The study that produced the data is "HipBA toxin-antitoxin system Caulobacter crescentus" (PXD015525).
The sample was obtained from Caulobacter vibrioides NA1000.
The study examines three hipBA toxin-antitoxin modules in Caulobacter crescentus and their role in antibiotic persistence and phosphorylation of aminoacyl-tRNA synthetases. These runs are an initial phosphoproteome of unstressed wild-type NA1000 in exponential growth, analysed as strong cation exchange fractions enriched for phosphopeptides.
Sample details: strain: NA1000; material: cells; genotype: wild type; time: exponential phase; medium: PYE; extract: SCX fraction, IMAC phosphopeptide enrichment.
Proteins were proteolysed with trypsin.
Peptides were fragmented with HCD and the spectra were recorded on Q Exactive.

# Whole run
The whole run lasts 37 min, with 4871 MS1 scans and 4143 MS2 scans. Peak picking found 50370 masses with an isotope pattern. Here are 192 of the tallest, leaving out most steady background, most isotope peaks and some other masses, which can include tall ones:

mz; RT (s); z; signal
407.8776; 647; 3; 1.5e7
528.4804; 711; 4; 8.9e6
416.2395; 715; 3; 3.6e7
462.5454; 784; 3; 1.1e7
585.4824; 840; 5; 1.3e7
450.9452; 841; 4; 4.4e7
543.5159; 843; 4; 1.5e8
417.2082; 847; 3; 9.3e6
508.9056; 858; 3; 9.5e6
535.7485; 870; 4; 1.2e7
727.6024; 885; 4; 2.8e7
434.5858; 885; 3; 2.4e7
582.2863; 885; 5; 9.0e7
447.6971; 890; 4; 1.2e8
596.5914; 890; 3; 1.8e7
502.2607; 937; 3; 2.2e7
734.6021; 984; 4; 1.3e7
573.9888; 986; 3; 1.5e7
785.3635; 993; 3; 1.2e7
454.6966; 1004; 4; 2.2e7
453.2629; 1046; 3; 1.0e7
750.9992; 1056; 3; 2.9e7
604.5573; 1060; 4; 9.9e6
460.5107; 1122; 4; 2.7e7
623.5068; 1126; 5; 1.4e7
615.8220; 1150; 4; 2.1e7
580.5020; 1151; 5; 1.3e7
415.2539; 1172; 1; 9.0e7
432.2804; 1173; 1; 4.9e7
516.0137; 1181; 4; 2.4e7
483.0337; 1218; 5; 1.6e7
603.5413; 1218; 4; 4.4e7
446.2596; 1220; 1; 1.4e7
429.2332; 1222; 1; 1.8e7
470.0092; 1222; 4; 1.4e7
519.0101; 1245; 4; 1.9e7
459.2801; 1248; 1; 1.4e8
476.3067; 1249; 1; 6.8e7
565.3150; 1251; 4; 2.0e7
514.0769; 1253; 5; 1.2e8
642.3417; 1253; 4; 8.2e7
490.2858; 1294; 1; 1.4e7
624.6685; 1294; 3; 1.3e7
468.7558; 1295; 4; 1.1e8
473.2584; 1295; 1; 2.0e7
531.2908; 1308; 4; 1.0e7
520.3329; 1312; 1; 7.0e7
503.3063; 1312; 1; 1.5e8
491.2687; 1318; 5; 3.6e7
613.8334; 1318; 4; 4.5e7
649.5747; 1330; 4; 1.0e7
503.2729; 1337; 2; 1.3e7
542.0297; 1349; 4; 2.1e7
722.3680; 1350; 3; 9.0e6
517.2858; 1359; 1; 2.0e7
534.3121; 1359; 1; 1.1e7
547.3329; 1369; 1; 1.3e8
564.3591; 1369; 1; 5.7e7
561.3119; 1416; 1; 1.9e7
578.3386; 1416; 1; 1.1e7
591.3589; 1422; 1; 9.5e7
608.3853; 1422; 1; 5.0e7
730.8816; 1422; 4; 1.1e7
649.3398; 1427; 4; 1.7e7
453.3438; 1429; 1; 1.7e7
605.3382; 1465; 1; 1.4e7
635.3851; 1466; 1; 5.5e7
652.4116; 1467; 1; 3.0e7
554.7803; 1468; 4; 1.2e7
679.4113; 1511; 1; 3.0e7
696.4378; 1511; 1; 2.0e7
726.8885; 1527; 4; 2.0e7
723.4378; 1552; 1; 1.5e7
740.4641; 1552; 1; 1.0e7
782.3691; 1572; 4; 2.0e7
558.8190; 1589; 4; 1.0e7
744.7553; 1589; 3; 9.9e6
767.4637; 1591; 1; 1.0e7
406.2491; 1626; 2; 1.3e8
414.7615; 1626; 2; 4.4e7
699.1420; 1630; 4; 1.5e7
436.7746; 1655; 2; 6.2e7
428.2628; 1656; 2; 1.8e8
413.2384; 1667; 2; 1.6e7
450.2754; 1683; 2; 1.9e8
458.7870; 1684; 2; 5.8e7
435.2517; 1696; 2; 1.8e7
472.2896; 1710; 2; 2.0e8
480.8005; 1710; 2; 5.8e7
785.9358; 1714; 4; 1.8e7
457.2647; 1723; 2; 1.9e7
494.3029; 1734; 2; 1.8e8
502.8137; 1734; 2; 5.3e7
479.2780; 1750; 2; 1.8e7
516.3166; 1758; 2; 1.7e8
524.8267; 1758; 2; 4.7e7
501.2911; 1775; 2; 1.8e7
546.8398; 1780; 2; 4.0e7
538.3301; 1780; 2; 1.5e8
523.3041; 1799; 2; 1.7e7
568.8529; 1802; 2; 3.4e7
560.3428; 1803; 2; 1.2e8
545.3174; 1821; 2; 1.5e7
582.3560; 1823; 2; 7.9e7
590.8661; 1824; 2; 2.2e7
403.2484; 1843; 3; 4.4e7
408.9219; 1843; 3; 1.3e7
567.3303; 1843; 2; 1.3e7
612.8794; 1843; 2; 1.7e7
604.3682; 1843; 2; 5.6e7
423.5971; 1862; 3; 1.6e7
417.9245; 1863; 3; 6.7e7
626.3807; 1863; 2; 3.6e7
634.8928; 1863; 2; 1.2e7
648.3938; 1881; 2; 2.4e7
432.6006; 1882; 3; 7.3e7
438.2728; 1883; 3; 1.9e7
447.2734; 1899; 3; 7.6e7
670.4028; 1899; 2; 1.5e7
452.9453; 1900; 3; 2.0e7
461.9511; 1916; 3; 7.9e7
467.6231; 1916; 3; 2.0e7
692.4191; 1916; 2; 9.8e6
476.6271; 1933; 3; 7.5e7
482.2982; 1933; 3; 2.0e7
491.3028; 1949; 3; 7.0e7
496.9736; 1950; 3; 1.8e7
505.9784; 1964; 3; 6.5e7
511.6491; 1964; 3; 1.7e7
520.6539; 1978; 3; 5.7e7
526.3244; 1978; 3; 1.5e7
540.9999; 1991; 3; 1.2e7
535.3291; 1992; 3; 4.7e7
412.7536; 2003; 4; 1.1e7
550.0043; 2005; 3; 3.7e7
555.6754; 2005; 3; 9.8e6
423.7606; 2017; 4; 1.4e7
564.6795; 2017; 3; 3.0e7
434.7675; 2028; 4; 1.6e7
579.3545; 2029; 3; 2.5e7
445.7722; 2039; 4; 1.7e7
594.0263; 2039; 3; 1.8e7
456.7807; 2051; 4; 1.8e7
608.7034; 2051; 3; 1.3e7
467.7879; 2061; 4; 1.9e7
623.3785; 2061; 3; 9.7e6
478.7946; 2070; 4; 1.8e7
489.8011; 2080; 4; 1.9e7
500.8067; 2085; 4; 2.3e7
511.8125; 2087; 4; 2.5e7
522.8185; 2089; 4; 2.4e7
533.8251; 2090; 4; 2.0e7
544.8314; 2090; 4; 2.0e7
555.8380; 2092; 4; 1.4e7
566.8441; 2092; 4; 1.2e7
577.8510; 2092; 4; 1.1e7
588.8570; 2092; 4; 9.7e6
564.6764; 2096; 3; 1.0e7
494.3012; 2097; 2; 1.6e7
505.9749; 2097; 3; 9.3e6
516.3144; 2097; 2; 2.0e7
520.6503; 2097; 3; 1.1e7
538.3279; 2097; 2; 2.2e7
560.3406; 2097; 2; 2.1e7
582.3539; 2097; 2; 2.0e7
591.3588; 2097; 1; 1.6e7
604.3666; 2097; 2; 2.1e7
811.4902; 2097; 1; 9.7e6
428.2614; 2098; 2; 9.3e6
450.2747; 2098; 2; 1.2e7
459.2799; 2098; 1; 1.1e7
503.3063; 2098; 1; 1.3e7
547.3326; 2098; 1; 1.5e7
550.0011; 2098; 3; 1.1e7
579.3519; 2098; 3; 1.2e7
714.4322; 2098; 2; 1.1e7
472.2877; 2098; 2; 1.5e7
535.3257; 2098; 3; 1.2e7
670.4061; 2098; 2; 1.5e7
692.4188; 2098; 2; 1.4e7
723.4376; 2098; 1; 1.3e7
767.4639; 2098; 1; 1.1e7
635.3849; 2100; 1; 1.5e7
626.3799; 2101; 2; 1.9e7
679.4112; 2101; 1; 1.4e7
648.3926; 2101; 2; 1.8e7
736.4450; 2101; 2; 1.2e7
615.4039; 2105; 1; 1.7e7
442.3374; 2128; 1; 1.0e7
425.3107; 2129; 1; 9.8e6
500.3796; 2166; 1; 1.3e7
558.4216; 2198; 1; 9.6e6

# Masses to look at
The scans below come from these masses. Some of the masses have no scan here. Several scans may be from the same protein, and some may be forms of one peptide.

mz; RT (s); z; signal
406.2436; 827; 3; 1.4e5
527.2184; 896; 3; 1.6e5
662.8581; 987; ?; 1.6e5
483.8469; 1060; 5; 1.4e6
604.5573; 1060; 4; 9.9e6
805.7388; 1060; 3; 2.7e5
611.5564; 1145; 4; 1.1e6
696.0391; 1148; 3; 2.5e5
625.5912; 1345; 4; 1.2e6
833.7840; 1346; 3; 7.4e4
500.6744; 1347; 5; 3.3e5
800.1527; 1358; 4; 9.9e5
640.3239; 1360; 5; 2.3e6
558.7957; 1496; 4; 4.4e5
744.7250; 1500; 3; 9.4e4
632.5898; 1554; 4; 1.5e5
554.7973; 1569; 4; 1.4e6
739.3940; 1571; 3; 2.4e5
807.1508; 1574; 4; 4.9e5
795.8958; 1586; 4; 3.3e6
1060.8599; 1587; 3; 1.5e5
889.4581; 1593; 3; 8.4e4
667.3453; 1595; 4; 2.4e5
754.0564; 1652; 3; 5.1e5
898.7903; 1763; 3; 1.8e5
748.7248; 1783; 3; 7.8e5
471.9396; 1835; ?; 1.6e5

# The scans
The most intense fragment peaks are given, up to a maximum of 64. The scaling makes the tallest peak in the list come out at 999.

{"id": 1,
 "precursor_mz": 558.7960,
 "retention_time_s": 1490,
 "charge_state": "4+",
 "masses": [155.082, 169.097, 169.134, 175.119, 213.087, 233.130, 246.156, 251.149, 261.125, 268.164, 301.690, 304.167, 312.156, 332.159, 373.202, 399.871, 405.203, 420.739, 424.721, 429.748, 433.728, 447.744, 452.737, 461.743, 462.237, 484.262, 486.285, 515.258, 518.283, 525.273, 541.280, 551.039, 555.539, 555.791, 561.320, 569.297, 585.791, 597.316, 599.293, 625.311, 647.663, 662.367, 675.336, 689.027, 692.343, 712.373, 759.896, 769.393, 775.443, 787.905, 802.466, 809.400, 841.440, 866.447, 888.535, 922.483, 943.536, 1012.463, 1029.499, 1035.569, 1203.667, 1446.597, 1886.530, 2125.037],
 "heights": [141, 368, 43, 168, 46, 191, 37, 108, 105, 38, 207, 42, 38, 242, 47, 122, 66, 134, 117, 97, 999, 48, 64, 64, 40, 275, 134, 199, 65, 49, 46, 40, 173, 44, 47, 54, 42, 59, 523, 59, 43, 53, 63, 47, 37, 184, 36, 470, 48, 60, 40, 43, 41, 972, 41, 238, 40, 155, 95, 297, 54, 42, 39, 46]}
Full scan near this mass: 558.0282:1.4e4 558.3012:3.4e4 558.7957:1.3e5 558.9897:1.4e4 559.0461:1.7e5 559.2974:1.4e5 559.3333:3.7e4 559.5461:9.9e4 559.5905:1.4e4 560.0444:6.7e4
Sequences that fit:
  M[Oxidation]LNIHPSLLPAYPGLDTHAR, probability 99%
Source protein: Phosphoribosylglycinamide formyltransferase (purN, A0A0H3C8S7)
Assigned peaks: [(175.119, "y1"), (246.156, "y2"), (484.262, "y4"), (599.293, "y5"), (712.373, "y6"), (769.393, "y7"), (866.447, "y8"), (433.728, "y8(2+)"), (1029.499, "y9"), (515.258, "y9(2+)"), (399.871, "y11(3+)"), (261.125, "b2"), (625.311, "b5"), (809.400, "b7"), (405.203, "b7(2+)"), (922.483, "b8"), (461.743, "b8(2+)"), (1035.569, "b9"), (518.283, "b9(2+)"), (1203.667, "b11"), (424.721, "y8-18(2+)"), (452.737, "b8-18(2+)"), (233.130, "a2"), (597.316, "a5"), (155.082, "PG internal"), (169.097, "PA internal"), (251.149, "IH internal"), (268.164, "PGL internal"), (332.159, "PAY internal")]

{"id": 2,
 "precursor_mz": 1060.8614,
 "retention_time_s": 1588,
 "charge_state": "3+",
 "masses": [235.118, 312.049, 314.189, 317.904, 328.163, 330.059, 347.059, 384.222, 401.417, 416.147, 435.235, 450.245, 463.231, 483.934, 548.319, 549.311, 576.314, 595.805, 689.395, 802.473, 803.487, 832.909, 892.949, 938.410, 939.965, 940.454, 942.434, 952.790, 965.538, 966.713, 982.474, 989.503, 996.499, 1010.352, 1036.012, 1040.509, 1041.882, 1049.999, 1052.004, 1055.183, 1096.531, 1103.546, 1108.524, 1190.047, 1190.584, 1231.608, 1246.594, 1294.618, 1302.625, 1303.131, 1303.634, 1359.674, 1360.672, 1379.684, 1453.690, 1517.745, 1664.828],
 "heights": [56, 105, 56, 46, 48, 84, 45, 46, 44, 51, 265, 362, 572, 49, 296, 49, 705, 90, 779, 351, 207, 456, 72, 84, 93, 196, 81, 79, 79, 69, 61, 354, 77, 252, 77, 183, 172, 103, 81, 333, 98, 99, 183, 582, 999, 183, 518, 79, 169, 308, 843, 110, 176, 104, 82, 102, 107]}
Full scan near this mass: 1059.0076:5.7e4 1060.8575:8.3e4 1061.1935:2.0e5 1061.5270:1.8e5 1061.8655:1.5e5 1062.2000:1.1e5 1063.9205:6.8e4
Sequences that fit:
  [Gln->pyro-Glu]-QLTHLLIYNNGEHPHQAQNPEVVDFAGR, probability 90%
Source protein: Large ribosomal subunit protein uL13 (rplM, A0A0H3C7X8)
Assigned peaks: [(450.245, "y4"), (989.503, "y9"), (1103.546, "y10"), (1231.608, "y11"), (1302.625, "y12"), (1664.828, "y15"), (832.909, "y15(2+)"), (1108.524, "y20(2+)"), (1190.047, "y21(2+)"), (1246.594, "y22(2+)"), (1303.131, "y23(2+)"), (1359.674, "y24(2+)"), (463.231, "b4"), (576.314, "b5"), (689.395, "b6"), (802.473, "b7"), (965.538, "b8"), (1379.684, "b12"), (939.965, "b16(2+)"), (1096.531, "b19(2+)"), (1294.618, "y23-17(2+)"), (435.235, "a4"), (548.319, "a5"), (1055.183, "parent-17(3+)"), (235.118, "HP internal"), (328.163, "QAQ internal"), (1303.634, "y23(2+) iso1")]

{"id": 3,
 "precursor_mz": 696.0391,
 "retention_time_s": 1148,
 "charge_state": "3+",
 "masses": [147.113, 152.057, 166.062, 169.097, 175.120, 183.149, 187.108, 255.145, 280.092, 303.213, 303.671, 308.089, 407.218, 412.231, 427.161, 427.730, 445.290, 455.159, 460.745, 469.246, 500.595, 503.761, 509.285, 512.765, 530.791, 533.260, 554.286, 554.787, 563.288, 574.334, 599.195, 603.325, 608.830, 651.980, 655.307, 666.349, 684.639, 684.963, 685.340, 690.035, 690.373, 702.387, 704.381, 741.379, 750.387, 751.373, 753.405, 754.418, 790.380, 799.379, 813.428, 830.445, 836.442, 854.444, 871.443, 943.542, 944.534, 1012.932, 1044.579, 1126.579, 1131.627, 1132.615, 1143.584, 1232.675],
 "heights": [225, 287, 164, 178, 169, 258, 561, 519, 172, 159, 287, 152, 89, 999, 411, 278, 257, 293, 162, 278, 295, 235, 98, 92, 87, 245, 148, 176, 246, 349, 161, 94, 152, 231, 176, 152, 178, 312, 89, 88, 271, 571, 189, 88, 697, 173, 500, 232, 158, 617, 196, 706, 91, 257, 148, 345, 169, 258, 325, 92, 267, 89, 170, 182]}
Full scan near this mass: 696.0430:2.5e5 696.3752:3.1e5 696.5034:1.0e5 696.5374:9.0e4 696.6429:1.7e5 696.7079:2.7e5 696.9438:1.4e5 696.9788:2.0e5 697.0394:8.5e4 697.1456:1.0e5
Sequences that fit:
  RSPAPPFTTSTLQQEAARK, probability 99%
Source protein: DNA topoisomerase 1 (topA, A0A0H3CA12)
Assigned peaks: [(147.113, "y1"), (303.213, "y2"), (445.290, "y4"), (574.334, "y5"), (702.387, "y6"), (830.445, "y7"), (943.542, "y8"), (1044.579, "y9"), (1131.627, "y10"), (1232.675, "y11"), (412.231, "b4"), (509.285, "b5"), (255.145, "b5(2+)"), (303.671, "b6(2+)"), (753.405, "b7"), (854.444, "b8"), (427.730, "b8(2+)"), (1143.584, "b11"), (813.428, "y7-17"), (407.218, "y7-17(2+)"), (836.442, "b8-18"), (469.246, "b9-18(2+)"), (512.765, "b10-18(2+)"), (563.288, "b11-18(2+)"), (690.035, "parent-18(3+)"), (690.373, "parent-17(3+)"), (169.097, "PA internal")]

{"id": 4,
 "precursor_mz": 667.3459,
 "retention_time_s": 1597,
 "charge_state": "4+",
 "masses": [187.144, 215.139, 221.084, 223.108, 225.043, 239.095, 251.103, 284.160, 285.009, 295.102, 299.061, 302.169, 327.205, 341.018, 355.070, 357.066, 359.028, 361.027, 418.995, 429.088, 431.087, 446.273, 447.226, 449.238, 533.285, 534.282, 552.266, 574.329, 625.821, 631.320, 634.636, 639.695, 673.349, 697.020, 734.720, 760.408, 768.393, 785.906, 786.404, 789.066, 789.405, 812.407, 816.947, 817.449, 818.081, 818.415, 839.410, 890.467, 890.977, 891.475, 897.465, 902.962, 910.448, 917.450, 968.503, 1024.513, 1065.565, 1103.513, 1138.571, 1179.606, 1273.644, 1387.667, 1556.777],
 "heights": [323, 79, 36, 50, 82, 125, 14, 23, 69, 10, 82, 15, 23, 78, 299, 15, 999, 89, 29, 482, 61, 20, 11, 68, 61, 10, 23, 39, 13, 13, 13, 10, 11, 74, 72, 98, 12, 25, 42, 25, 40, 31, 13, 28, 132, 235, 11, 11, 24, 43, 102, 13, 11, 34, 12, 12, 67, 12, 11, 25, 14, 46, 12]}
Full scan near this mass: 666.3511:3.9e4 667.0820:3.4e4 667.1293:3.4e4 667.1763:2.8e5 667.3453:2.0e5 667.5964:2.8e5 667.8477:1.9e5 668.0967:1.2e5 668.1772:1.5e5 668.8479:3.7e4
Sequences that fit:
  TLSYIANRPDWVANPAHWQGLTR, probability 99%
Source protein: ATP-dependent DNA helicase (CCNA_00694, A0A0H3C6D8)
Assigned peaks: [(446.273, "y4"), (574.329, "y5"), (760.408, "y6"), (897.465, "y7"), (449.238, "y7(2+)"), (968.503, "y8"), (1065.565, "y9"), (533.285, "y9(2+)"), (1179.606, "y10"), (625.821, "y11(2+)"), (768.393, "y13(2+)"), (673.349, "y17(3+)"), (697.020, "y18(3+)"), (734.720, "y19(3+)"), (789.066, "y20(3+)"), (818.081, "y21(3+)"), (215.139, "b2"), (302.169, "b3"), (284.160, "b3-18"), (447.226, "b4-18"), (187.144, "a2"), (789.405, "y20(3+) iso1"), (818.415, "y21(3+) iso1")]

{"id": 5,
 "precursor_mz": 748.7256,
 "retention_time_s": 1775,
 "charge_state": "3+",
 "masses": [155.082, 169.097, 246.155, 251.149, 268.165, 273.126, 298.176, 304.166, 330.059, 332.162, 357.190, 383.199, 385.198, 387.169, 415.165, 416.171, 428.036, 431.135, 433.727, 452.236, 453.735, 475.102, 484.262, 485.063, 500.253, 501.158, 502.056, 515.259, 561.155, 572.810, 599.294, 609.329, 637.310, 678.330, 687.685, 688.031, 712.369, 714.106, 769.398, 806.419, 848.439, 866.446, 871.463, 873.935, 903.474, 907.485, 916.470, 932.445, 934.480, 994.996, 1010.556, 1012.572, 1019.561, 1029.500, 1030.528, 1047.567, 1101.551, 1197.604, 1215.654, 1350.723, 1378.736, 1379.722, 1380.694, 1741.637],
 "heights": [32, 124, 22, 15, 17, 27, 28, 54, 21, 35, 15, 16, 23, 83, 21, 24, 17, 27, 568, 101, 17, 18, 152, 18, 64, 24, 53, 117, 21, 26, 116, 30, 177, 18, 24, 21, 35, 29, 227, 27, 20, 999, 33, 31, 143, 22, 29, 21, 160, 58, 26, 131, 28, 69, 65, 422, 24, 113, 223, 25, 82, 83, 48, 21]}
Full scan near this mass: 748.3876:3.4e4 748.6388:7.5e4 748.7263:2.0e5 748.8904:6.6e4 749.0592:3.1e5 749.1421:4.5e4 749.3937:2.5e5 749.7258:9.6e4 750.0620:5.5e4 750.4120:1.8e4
Compared with scan 1, this peptide measures about 12.00 Da heavier. Shared peaks include that scan's y4, y5, y6, y7, y8, y8(2+), y9 and y9(2+). Moved by the same mass: that scan's b2 to 273.126, b5 to 637.310, b8 to 934.480, b9 to 1047.567, b11 to 1215.654.
Sequences that fit:
  [Formyl]-MLNIHPSLLPAYPGLDTHAR, probability 85%
  something else, probability 15%
Source protein: Phosphoribosylglycinamide formyltransferase (purN, A0A0H3C8S7)
Assigned peaks: [(246.155, "y2"), (484.262, "y4"), (599.294, "y5"), (712.369, "y6"), (769.398, "y7"), (385.198, "y7(2+)"), (866.446, "y8"), (433.727, "y8(2+)"), (1029.500, "y9"), (515.259, "y9(2+)"), (1197.604, "y11"), (273.126, "b2"), (387.169, "b3"), (500.253, "b4"), (637.310, "b5"), (934.480, "b8"), (1047.567, "b9"), (572.810, "b10(2+)"), (1215.654, "b11"), (848.439, "y8-18"), (916.470, "b8-18"), (1030.528, "b9-17"), (155.082, "PG internal"), (169.097, "PA internal"), (251.149, "IH internal"), (268.165, "PGL internal"), (298.176, "PSL internal"), (332.162, "PAY internal")]

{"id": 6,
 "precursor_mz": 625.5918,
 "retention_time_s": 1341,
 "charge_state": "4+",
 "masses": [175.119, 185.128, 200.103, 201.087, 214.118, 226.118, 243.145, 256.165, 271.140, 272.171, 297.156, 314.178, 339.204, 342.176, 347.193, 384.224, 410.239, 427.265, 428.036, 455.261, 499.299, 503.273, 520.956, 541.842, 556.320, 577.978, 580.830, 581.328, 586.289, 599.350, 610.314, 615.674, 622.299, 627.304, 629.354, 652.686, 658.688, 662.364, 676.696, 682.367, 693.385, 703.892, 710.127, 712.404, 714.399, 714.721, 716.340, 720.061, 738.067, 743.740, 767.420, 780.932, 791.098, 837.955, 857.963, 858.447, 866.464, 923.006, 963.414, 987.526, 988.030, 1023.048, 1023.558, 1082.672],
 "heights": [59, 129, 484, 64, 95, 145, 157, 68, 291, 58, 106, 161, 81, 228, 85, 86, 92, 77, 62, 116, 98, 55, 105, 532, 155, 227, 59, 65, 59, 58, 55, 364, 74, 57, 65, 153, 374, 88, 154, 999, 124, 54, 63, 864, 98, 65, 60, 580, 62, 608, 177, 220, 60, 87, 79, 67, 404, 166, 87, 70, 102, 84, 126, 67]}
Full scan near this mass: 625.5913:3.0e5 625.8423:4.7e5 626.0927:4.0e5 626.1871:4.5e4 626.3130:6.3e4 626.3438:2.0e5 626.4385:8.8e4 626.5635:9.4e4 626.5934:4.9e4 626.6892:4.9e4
Sequences that fit:
  GAAAALAELGNHPEDGKPIRVLSGR, probability 99%
Source protein: DNA topoisomerase 1 (topA, A0A0H3CA12)
Assigned peaks: [(175.119, "y1"), (1082.672, "y10"), (541.842, "y10(2+)"), (599.350, "y11(2+)"), (712.404, "y13(2+)"), (780.932, "y14(2+)"), (520.956, "y14(3+)"), (837.955, "y15(2+)"), (866.464, "y16(2+)"), (577.978, "y16(3+)"), (923.006, "y17(2+)"), (615.674, "y17(3+)"), (987.526, "y18(2+)"), (658.688, "y18(3+)"), (1023.048, "y19(2+)"), (682.367, "y19(3+)"), (720.061, "y20(3+)"), (743.740, "y21(3+)"), (767.420, "y22(3+)"), (791.098, "y23(3+)"), (200.103, "b3"), (271.140, "b4"), (342.176, "b5"), (455.261, "b6"), (703.892, "y13-17(2+)"), (243.145, "a4"), (427.265, "a6"), (185.128, "AL internal"), (201.087, "AE internal"), (214.118, "AAA internal"), (256.165, "AAL internal"), (988.030, "y18(2+) iso1"), (1023.558, "y19(2+) iso1")]

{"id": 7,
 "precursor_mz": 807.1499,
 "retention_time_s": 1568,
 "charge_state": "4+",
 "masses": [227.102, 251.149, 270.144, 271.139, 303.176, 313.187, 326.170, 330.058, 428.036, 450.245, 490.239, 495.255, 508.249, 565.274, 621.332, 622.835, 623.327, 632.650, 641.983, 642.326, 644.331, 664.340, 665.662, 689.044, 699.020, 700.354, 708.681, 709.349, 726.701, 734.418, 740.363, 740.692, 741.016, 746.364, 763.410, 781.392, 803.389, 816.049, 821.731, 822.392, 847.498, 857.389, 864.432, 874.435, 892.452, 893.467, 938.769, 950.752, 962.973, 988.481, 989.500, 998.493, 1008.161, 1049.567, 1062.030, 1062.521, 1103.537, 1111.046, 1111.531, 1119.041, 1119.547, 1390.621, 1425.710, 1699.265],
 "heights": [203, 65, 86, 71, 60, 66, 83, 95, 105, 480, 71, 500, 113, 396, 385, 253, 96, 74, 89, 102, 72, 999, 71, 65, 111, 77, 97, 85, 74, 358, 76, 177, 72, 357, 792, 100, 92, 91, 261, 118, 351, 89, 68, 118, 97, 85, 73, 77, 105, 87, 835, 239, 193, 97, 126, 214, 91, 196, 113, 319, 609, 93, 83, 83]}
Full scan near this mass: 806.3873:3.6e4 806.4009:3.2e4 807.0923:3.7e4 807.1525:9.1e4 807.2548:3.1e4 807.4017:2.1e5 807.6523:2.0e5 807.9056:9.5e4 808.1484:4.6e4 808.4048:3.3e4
Compared with scan 2, the neutral mass is about 45.01 Da heavier. Recurring here: that scan's y4, y9 and y10. Shifted by that mass, divided by the ion's charge: that scan's b4 to 508.249, b5 to 621.332, b6 to 734.418, b7 to 847.498, b19(2+) to 1119.041.
Sequences that fit:
  [Formyl]-QLTHLLIYNNGEHPHQAQNPEVVDFAGR, probability 90%
Source protein: Large ribosomal subunit protein uL13 (rplM, A0A0H3C7X8)
Assigned peaks: [(303.176, "y3"), (450.245, "y4"), (565.274, "y5"), (664.340, "y6"), (763.410, "y7"), (892.452, "y8"), (989.500, "y9"), (495.255, "y9(2+)"), (1103.537, "y10"), (270.144, "b2"), (508.249, "b4"), (621.332, "b5"), (734.418, "b6"), (847.498, "b7"), (781.392, "b13(2+)"), (641.983, "b16(3+)"), (665.662, "b17(3+)"), (1062.030, "b18(2+)"), (1119.041, "b19(2+)"), (746.364, "b19(3+)"), (821.731, "b21(3+)"), (874.435, "y8-18"), (490.239, "b4-18"), (227.102, "PE internal"), (251.149, "HL internal"), (326.170, "PEV internal"), (1119.547, "b19(2+) iso1")]

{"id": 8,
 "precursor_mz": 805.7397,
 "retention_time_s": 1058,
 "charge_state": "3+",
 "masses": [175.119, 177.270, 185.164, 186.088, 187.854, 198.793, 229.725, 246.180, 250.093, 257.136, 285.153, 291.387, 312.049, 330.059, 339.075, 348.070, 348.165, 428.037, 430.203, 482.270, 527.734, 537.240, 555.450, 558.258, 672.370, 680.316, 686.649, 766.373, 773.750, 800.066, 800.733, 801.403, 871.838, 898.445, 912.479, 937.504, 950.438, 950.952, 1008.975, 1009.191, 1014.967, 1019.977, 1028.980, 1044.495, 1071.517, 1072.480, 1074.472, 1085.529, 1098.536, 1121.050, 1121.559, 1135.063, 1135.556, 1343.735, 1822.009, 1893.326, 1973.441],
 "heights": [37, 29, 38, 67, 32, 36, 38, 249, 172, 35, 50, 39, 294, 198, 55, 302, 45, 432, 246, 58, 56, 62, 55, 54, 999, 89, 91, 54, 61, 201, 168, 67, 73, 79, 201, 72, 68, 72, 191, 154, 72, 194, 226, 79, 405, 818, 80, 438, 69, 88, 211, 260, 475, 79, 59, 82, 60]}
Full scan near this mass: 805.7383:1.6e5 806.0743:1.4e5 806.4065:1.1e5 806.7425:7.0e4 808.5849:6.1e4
Sequences that fit:
  SRADQHFTEPPPRYSEASLVK, probability 90%
Source protein: DNA topoisomerase 1 (topA, A0A0H3CA12)
Assigned peaks: [(246.180, "y2"), (1343.735, "y12"), (672.370, "y12(2+)"), (430.203, "b4"), (558.258, "b5"), (348.165, "b6(2+)"), (1072.480, "b9"), (1028.980, "b18(2+)"), (1085.529, "b19(2+)"), (1135.063, "b20(2+)"), (527.734, "b9-18(2+)"), (1019.977, "b18-18(2+)"), (800.066, "parent-17(3+)"), (1135.556, "b20(2+) iso1")]

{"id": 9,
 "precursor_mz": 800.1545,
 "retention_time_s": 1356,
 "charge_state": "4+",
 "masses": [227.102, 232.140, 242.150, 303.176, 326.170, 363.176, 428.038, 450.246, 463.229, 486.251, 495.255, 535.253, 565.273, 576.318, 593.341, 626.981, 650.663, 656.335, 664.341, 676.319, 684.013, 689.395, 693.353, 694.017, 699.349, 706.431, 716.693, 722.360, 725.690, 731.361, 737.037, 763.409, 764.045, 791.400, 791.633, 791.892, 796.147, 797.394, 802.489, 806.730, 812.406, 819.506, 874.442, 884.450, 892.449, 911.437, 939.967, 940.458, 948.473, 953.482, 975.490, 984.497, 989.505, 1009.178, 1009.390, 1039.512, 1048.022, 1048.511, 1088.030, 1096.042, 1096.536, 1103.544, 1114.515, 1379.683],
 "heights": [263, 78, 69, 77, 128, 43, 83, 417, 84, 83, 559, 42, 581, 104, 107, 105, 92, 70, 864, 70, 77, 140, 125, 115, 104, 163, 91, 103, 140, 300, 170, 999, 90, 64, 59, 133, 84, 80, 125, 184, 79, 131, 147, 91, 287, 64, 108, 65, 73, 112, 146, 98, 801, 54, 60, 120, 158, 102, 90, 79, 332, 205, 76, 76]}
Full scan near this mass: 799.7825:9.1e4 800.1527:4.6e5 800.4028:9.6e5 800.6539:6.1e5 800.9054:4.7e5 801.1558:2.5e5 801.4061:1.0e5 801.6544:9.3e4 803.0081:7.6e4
Relative to scan 2, the neutral mass is about 17.03 Da heavier. Recurring here: that scan's y4, y9 and y10. Shifted by that mass, divided by the ion's charge: that scan's b5 to 593.341, b6 to 706.431, b7 to 819.506, b16(2+) to 948.473.
Sequences that fit:
  QLTHLLIYNNGEHPHQAQNPEVVDFAGR, probability 99%
Source protein: Large ribosomal subunit protein uL13 (rplM, A0A0H3C7X8)
Assigned peaks: [(232.140, "y2"), (303.176, "y3"), (450.246, "y4"), (565.273, "y5"), (664.341, "y6"), (763.409, "y7"), (892.449, "y8"), (989.505, "y9"), (495.255, "y9(2+)"), (1103.544, "y10"), (242.150, "b2"), (593.341, "b5"), (706.431, "b6"), (819.506, "b7"), (884.450, "b15(2+)"), (948.473, "b16(2+)"), (656.335, "b17(3+)"), (1048.022, "b18(2+)"), (737.037, "b19(3+)"), (812.406, "b21(3+)"), (874.442, "y8-18"), (486.251, "y9-18(2+)"), (326.170, "b3-17"), (463.229, "b4-17"), (576.318, "b5-17"), (689.395, "b6-17"), (802.489, "b7-17"), (1379.683, "b12-17"), (939.967, "b16-17(2+)"), (975.490, "b17-17(2+)"), (1039.512, "b18-17(2+)"), (1096.042, "b19-18(2+)"), (1096.536, "b19-17(2+)"), (227.102, "PE internal"), (363.176, "PHQ internal"), (676.319, "PHQAQN internal")]

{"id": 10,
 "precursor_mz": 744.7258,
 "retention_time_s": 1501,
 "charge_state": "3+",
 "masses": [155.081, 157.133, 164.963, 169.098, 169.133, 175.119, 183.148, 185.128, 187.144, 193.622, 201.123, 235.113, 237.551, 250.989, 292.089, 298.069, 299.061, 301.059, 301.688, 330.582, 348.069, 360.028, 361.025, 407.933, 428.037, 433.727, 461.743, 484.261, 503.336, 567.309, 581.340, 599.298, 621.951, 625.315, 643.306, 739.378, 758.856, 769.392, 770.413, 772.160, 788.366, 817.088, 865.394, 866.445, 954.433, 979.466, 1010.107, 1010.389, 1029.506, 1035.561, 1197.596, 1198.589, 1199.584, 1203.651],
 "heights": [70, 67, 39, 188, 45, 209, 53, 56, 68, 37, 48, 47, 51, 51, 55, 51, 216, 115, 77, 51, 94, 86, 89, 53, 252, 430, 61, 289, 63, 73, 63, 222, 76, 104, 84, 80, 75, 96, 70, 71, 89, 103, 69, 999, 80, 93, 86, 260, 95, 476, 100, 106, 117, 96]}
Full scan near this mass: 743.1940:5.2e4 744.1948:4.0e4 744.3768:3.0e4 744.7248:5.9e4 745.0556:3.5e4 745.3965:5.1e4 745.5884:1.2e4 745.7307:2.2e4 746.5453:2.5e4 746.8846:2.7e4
The same neutral mass as scan 1, at another charge and at about the same time. Recurring here: that scan's b9, b11, y1, y4, y7, y8, y8(2+) and y9.
Sequences that fit:
  M[Oxidation]LNIHPSLLPAYPGLDTHAR, probability 90%
Source protein: Phosphoribosylglycinamide formyltransferase (purN, A0A0H3C8S7)
Assigned peaks: [(175.119, "y1"), (484.261, "y4"), (769.392, "y7"), (866.445, "y8"), (433.727, "y8(2+)"), (1029.506, "y9"), (1197.596, "y11"), (625.315, "b5"), (461.743, "b8(2+)"), (1035.561, "b9"), (1203.651, "b11"), (155.081, "PG internal"), (169.098, "PA internal"), (201.123, "SL internal"), (1198.589, "y11 iso1"), (1199.584, "y11 iso2")]

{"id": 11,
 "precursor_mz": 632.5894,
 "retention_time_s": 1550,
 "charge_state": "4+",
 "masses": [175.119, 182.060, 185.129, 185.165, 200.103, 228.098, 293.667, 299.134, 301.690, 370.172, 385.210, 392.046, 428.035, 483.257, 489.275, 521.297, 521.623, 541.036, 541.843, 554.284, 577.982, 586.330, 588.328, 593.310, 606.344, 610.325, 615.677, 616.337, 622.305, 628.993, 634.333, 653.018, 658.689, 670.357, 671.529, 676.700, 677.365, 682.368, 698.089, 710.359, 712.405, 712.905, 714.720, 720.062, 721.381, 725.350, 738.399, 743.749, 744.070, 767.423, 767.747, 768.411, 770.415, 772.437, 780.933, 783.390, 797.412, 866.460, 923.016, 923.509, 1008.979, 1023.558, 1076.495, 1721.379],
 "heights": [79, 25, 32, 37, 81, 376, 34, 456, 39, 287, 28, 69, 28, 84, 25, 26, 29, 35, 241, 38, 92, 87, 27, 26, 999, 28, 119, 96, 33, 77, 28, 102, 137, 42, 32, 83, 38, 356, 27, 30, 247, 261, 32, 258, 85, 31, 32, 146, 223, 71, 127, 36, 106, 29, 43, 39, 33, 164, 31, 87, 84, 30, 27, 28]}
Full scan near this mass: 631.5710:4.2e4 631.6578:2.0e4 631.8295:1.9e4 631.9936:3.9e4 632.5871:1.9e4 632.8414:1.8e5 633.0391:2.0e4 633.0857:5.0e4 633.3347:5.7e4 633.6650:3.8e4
Sequences that fit:
  [Formyl]-GAAAALAELGNHPEDGKPIRVLSGR, probability 40%
  something else, probability 60%
Source protein: DNA topoisomerase 1 (topA, A0A0H3CA12), if the peptide is right
Assigned peaks: [(175.119, "y1"), (541.843, "y10(2+)"), (712.405, "y13(2+)"), (780.933, "y14(2+)"), (866.460, "y16(2+)"), (577.982, "y16(3+)"), (923.016, "y17(2+)"), (615.677, "y17(3+)"), (658.689, "y18(3+)"), (682.368, "y19(3+)"), (720.062, "y20(3+)"), (743.749, "y21(3+)"), (767.423, "y22(3+)"), (228.098, "b3"), (299.134, "b4"), (370.172, "b5"), (483.257, "b6"), (200.103, "a3"), (185.129, "AL internal"), (385.210, "ALAE internal"), (712.905, "y13(2+) iso1")]

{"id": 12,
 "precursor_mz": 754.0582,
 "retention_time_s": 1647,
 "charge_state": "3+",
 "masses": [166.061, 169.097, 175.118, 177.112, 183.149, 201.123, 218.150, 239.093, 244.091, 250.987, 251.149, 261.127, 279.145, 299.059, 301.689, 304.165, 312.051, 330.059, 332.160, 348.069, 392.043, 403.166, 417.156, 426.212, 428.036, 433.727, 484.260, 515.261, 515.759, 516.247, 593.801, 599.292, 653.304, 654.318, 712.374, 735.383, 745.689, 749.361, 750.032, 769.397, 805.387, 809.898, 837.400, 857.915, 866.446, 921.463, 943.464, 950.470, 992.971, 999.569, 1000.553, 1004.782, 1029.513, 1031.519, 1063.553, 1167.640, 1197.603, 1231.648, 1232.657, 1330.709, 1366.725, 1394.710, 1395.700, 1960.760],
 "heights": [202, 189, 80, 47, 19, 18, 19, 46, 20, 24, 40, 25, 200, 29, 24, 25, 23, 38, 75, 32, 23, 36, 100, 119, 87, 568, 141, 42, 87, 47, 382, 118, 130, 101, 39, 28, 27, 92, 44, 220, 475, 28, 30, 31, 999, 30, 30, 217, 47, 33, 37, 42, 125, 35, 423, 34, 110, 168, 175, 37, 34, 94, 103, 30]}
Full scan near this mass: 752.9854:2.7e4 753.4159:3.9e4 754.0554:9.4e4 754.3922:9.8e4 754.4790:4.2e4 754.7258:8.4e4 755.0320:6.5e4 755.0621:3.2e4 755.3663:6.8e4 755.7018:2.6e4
Sequences that fit:
  [Formyl]-M[Oxidation]LNIHPSLLPAYPGLDTHAR, probability 40%
  something else, probability 60%
Source protein: Phosphoribosylglycinamide formyltransferase (purN, A0A0H3C8S7), if the peptide is right
Assigned peaks: [(175.118, "y1"), (484.260, "y4"), (599.292, "y5"), (712.374, "y6"), (769.397, "y7"), (866.446, "y8"), (433.727, "y8(2+)"), (1029.513, "y9"), (515.261, "y9(2+)"), (1197.603, "y11"), (403.166, "b3"), (516.247, "b4"), (653.304, "b5"), (837.400, "b7"), (950.470, "b8"), (1063.553, "b9"), (1231.648, "b11"), (1394.710, "b12"), (1330.709, "b12-64"), (261.127, "a2"), (1366.725, "a12"), (169.097, "PA internal"), (201.123, "SL internal"), (251.149, "IH internal"), (332.160, "PAY internal"), (1232.657, "b11 iso1")]

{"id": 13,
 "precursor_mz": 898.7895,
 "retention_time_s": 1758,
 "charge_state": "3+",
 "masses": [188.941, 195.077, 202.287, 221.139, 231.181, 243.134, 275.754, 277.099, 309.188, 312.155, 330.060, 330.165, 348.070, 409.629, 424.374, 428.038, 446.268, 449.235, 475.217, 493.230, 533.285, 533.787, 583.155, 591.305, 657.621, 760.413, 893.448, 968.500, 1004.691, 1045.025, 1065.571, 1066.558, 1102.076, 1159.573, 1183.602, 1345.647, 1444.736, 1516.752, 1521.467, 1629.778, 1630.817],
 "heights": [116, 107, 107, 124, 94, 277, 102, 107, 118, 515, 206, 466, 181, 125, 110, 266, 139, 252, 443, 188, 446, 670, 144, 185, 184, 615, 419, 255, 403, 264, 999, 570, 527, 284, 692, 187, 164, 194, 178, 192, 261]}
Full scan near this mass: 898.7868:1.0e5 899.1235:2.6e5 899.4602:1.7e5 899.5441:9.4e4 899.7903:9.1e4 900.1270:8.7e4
Compared with scan 4, this peptide measures about 27.99 Da heavier. The peaks in common include scan 4's y4, y6, y7(2+), y8, y9 and y9(2+). Moved by the same mass: scan 4's b2 to 243.134, b3 to 330.165.
Sequences that fit:
  [Formyl]-TLSYIANRPDWVANPAHWQGLTR, probability 85%
  something else, probability 15%
Source protein: ATP-dependent DNA helicase (CCNA_00694, A0A0H3C6D8)
Assigned peaks: [(446.268, "y4"), (760.413, "y6"), (449.235, "y7(2+)"), (968.500, "y8"), (1065.571, "y9"), (533.285, "y9(2+)"), (1045.025, "y18(2+)"), (243.134, "b2"), (330.165, "b3"), (493.230, "b4"), (1159.573, "b10"), (1345.647, "b11"), (1444.736, "b12"), (1629.778, "b14"), (312.155, "b3-18"), (475.217, "b4-18")]

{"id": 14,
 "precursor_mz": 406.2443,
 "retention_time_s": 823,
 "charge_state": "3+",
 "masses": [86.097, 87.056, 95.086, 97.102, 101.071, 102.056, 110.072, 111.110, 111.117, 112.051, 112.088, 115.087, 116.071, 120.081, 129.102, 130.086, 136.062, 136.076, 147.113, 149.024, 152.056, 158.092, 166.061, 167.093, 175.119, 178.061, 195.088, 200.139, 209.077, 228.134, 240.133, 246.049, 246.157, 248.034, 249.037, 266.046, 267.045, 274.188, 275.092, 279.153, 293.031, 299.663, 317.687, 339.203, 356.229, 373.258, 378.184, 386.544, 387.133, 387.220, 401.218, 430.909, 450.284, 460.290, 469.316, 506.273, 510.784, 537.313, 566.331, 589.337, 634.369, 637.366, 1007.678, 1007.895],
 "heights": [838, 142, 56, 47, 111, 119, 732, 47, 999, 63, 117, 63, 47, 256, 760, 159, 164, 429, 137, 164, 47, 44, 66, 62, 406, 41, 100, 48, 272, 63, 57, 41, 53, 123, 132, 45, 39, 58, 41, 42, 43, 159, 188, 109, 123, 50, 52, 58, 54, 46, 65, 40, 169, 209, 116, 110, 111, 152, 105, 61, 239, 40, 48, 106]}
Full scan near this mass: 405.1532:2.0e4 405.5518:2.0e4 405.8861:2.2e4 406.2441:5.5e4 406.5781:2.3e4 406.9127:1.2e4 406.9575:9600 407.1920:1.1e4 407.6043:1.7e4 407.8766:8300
Sequences that fit:
  KQVLNPSFRK, probability 99%
Source protein: Large ribosomal subunit assembly factor BipA (bipA, A0A0H3C6J8)
Assigned peaks: [(147.113, "y1"), (450.284, "y3"), (537.313, "y4"), (634.369, "y5"), (317.687, "y5(2+)"), (356.229, "b3"), (469.316, "b4"), (129.102, "y1-18"), (130.086, "y1-17"), (240.133, "b2-17"), (120.081, "b2-18(2+)"), (339.203, "b3-17"), (566.331, "b5-17"), (86.097, "imm L/I"), (87.056, "imm N"), (101.071, "imm Q"), (112.088, "imm R-17")]

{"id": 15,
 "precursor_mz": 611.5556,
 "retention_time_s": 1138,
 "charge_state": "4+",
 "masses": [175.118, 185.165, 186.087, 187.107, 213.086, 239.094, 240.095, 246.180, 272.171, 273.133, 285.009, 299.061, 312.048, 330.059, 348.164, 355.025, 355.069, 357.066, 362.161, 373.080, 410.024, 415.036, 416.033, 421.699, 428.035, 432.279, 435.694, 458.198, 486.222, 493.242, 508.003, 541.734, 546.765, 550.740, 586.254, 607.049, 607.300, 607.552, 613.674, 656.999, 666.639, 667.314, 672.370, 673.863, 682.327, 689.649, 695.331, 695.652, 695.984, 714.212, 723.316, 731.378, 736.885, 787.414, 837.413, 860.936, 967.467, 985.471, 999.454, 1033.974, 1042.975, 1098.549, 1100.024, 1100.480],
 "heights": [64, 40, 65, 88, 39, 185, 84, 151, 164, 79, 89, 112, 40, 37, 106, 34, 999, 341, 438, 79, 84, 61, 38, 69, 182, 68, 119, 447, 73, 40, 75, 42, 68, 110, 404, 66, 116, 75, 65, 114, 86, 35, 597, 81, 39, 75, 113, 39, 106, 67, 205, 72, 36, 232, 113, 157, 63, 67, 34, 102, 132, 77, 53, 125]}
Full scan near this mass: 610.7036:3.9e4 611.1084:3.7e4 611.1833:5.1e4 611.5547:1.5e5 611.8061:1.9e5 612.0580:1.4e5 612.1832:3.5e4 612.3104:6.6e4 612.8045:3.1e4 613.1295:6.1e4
Sequences that fit:
  [Formyl]-SRADQHFTEPPPRYSEASLVK, probability 35%
  something else, probability 65%
Source protein: DNA topoisomerase 1 (topA, A0A0H3CA12), if the peptide is right
Assigned peaks: [(246.180, "y2"), (672.370, "y12(2+)"), (736.885, "y13(2+)"), (787.414, "y14(2+)"), (860.936, "y15(2+)"), (458.198, "b4"), (586.254, "b5"), (723.316, "b6"), (362.161, "b6(2+)"), (435.694, "b7(2+)"), (486.222, "b8(2+)"), (1100.480, "b9"), (550.740, "b9(2+)"), (999.454, "b17(2+)"), (666.639, "b17(3+)"), (1042.975, "b18(2+)"), (695.652, "b18(3+)"), (541.734, "b9-18(2+)"), (1033.974, "b18-18(2+)"), (607.049, "parent-18(4+)"), (607.300, "parent-17(4+)"), (607.552, "parent-17(4+) iso1")]

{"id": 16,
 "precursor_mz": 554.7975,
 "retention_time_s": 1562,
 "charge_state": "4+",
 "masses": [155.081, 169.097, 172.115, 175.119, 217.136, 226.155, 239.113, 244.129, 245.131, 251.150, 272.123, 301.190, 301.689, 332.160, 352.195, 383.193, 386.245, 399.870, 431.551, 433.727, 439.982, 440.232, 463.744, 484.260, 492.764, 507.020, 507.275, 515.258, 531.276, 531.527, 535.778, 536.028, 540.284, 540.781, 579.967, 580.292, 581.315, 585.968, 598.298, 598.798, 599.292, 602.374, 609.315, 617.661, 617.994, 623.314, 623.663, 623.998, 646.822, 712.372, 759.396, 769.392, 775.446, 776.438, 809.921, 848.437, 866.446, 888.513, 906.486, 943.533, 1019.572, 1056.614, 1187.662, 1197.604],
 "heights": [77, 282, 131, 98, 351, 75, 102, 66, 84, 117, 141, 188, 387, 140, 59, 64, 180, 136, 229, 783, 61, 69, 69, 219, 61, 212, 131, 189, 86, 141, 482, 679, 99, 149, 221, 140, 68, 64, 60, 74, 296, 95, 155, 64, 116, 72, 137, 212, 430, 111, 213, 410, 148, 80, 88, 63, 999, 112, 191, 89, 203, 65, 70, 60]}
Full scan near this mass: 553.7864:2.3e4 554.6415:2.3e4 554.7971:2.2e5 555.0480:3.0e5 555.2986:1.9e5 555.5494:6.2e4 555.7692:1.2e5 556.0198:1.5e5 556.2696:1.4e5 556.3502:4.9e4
Compared with scan 1, the neutral mass is about 15.99 Da lighter. Shared peaks include that scan's y4, y5, y6, y7, y8, y8(2+), y9(2+) and y11(3+). Moved by the same mass: that scan's b2 to 245.131, b5 to 609.315, b8 to 906.486, b9 to 1019.572, b11 to 1187.662.
Sequences that fit:
  MLNIHPSLLPAYPGLDTHAR, probability 99%
Source protein: Phosphoribosylglycinamide formyltransferase (purN, A0A0H3C8S7)
Assigned peaks: [(175.119, "y1"), (484.260, "y4"), (599.292, "y5"), (712.372, "y6"), (769.392, "y7"), (866.446, "y8"), (433.727, "y8(2+)"), (515.258, "y9(2+)"), (1197.604, "y11"), (399.870, "y11(3+)"), (245.131, "b2"), (609.315, "b5"), (906.486, "b8"), (1019.572, "b9"), (1187.662, "b11"), (848.437, "y8-18"), (217.136, "a2"), (332.160, "PAY internal"), (383.193, "PGLD internal")]

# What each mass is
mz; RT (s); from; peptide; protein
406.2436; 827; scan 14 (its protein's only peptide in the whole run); KQVLNPSFRK; bipA (rests on one peptide)
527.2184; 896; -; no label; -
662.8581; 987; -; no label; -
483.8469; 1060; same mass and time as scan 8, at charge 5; SRADQHFTEPPPRYSEASLVK; topA
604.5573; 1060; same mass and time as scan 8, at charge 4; SRADQHFTEPPPRYSEASLVK; topA
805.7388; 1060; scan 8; SRADQHFTEPPPRYSEASLVK; topA
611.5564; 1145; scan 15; [Formyl]-SRADQHFTEPPPRYSEASLVK (only a guess); topA, if the peptide is right
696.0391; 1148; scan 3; RSPAPPFTTSTLQQEAARK; topA
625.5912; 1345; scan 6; GAAAALAELGNHPEDGKPIRVLSGR; topA
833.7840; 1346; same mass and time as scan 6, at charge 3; GAAAALAELGNHPEDGKPIRVLSGR; topA
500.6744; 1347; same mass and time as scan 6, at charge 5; GAAAALAELGNHPEDGKPIRVLSGR; topA
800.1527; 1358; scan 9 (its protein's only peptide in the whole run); QLTHLLIYNNGEHPHQAQNPEVVDFAGR; rplM (rests on one peptide)
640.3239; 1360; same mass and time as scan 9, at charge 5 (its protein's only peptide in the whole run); QLTHLLIYNNGEHPHQAQNPEVVDFAGR; rplM (rests on one peptide)
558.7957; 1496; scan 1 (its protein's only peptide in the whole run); M[Oxidation]LNIHPSLLPAYPGLDTHAR; purN (rests on one peptide)
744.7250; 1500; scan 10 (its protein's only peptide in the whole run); M[Oxidation]LNIHPSLLPAYPGLDTHAR; purN (rests on one peptide)
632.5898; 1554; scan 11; [Formyl]-GAAAALAELGNHPEDGKPIRVLSGR (only a guess); topA, if the peptide is right
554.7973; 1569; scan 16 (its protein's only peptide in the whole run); MLNIHPSLLPAYPGLDTHAR; purN (rests on one peptide)
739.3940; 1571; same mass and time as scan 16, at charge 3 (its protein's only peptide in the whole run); MLNIHPSLLPAYPGLDTHAR; purN (rests on one peptide)
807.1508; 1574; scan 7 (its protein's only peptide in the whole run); [Formyl]-QLTHLLIYNNGEHPHQAQNPEVVDFAGR; rplM (rests on one peptide)
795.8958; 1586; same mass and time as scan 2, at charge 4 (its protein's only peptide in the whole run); [Gln->pyro-Glu]-QLTHLLIYNNGEHPHQAQNPEVVDFAGR; rplM (rests on one peptide)
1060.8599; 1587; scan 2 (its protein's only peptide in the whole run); [Gln->pyro-Glu]-QLTHLLIYNNGEHPHQAQNPEVVDFAGR; rplM (rests on one peptide)
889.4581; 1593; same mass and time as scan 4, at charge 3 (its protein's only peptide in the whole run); TLSYIANRPDWVANPAHWQGLTR; ATP-dependent DNA helicase (A0A0H3C6D8) (rests on one peptide)
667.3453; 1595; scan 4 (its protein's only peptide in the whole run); TLSYIANRPDWVANPAHWQGLTR; ATP-dependent DNA helicase (A0A0H3C6D8) (rests on one peptide)
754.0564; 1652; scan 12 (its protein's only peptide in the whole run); [Formyl]-M[Oxidation]LNIHPSLLPAYPGLDTHAR (only a guess); purN, if the peptide is right (rests on one peptide)
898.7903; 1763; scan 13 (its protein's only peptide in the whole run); [Formyl]-TLSYIANRPDWVANPAHWQGLTR; ATP-dependent DNA helicase (A0A0H3C6D8) (rests on one peptide)
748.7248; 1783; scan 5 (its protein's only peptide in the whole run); [Formyl]-MLNIHPSLLPAYPGLDTHAR; purN (rests on one peptide)
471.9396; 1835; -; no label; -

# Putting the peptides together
- Scans 3, 6 and 8: 3 peptides of DNA topoisomerase 1 (topA, A0A0H3CA12). These scans cover residues 253-271, 452-472 and 771-795 of its 899 residues. Scans 11 and 15 may belong here too.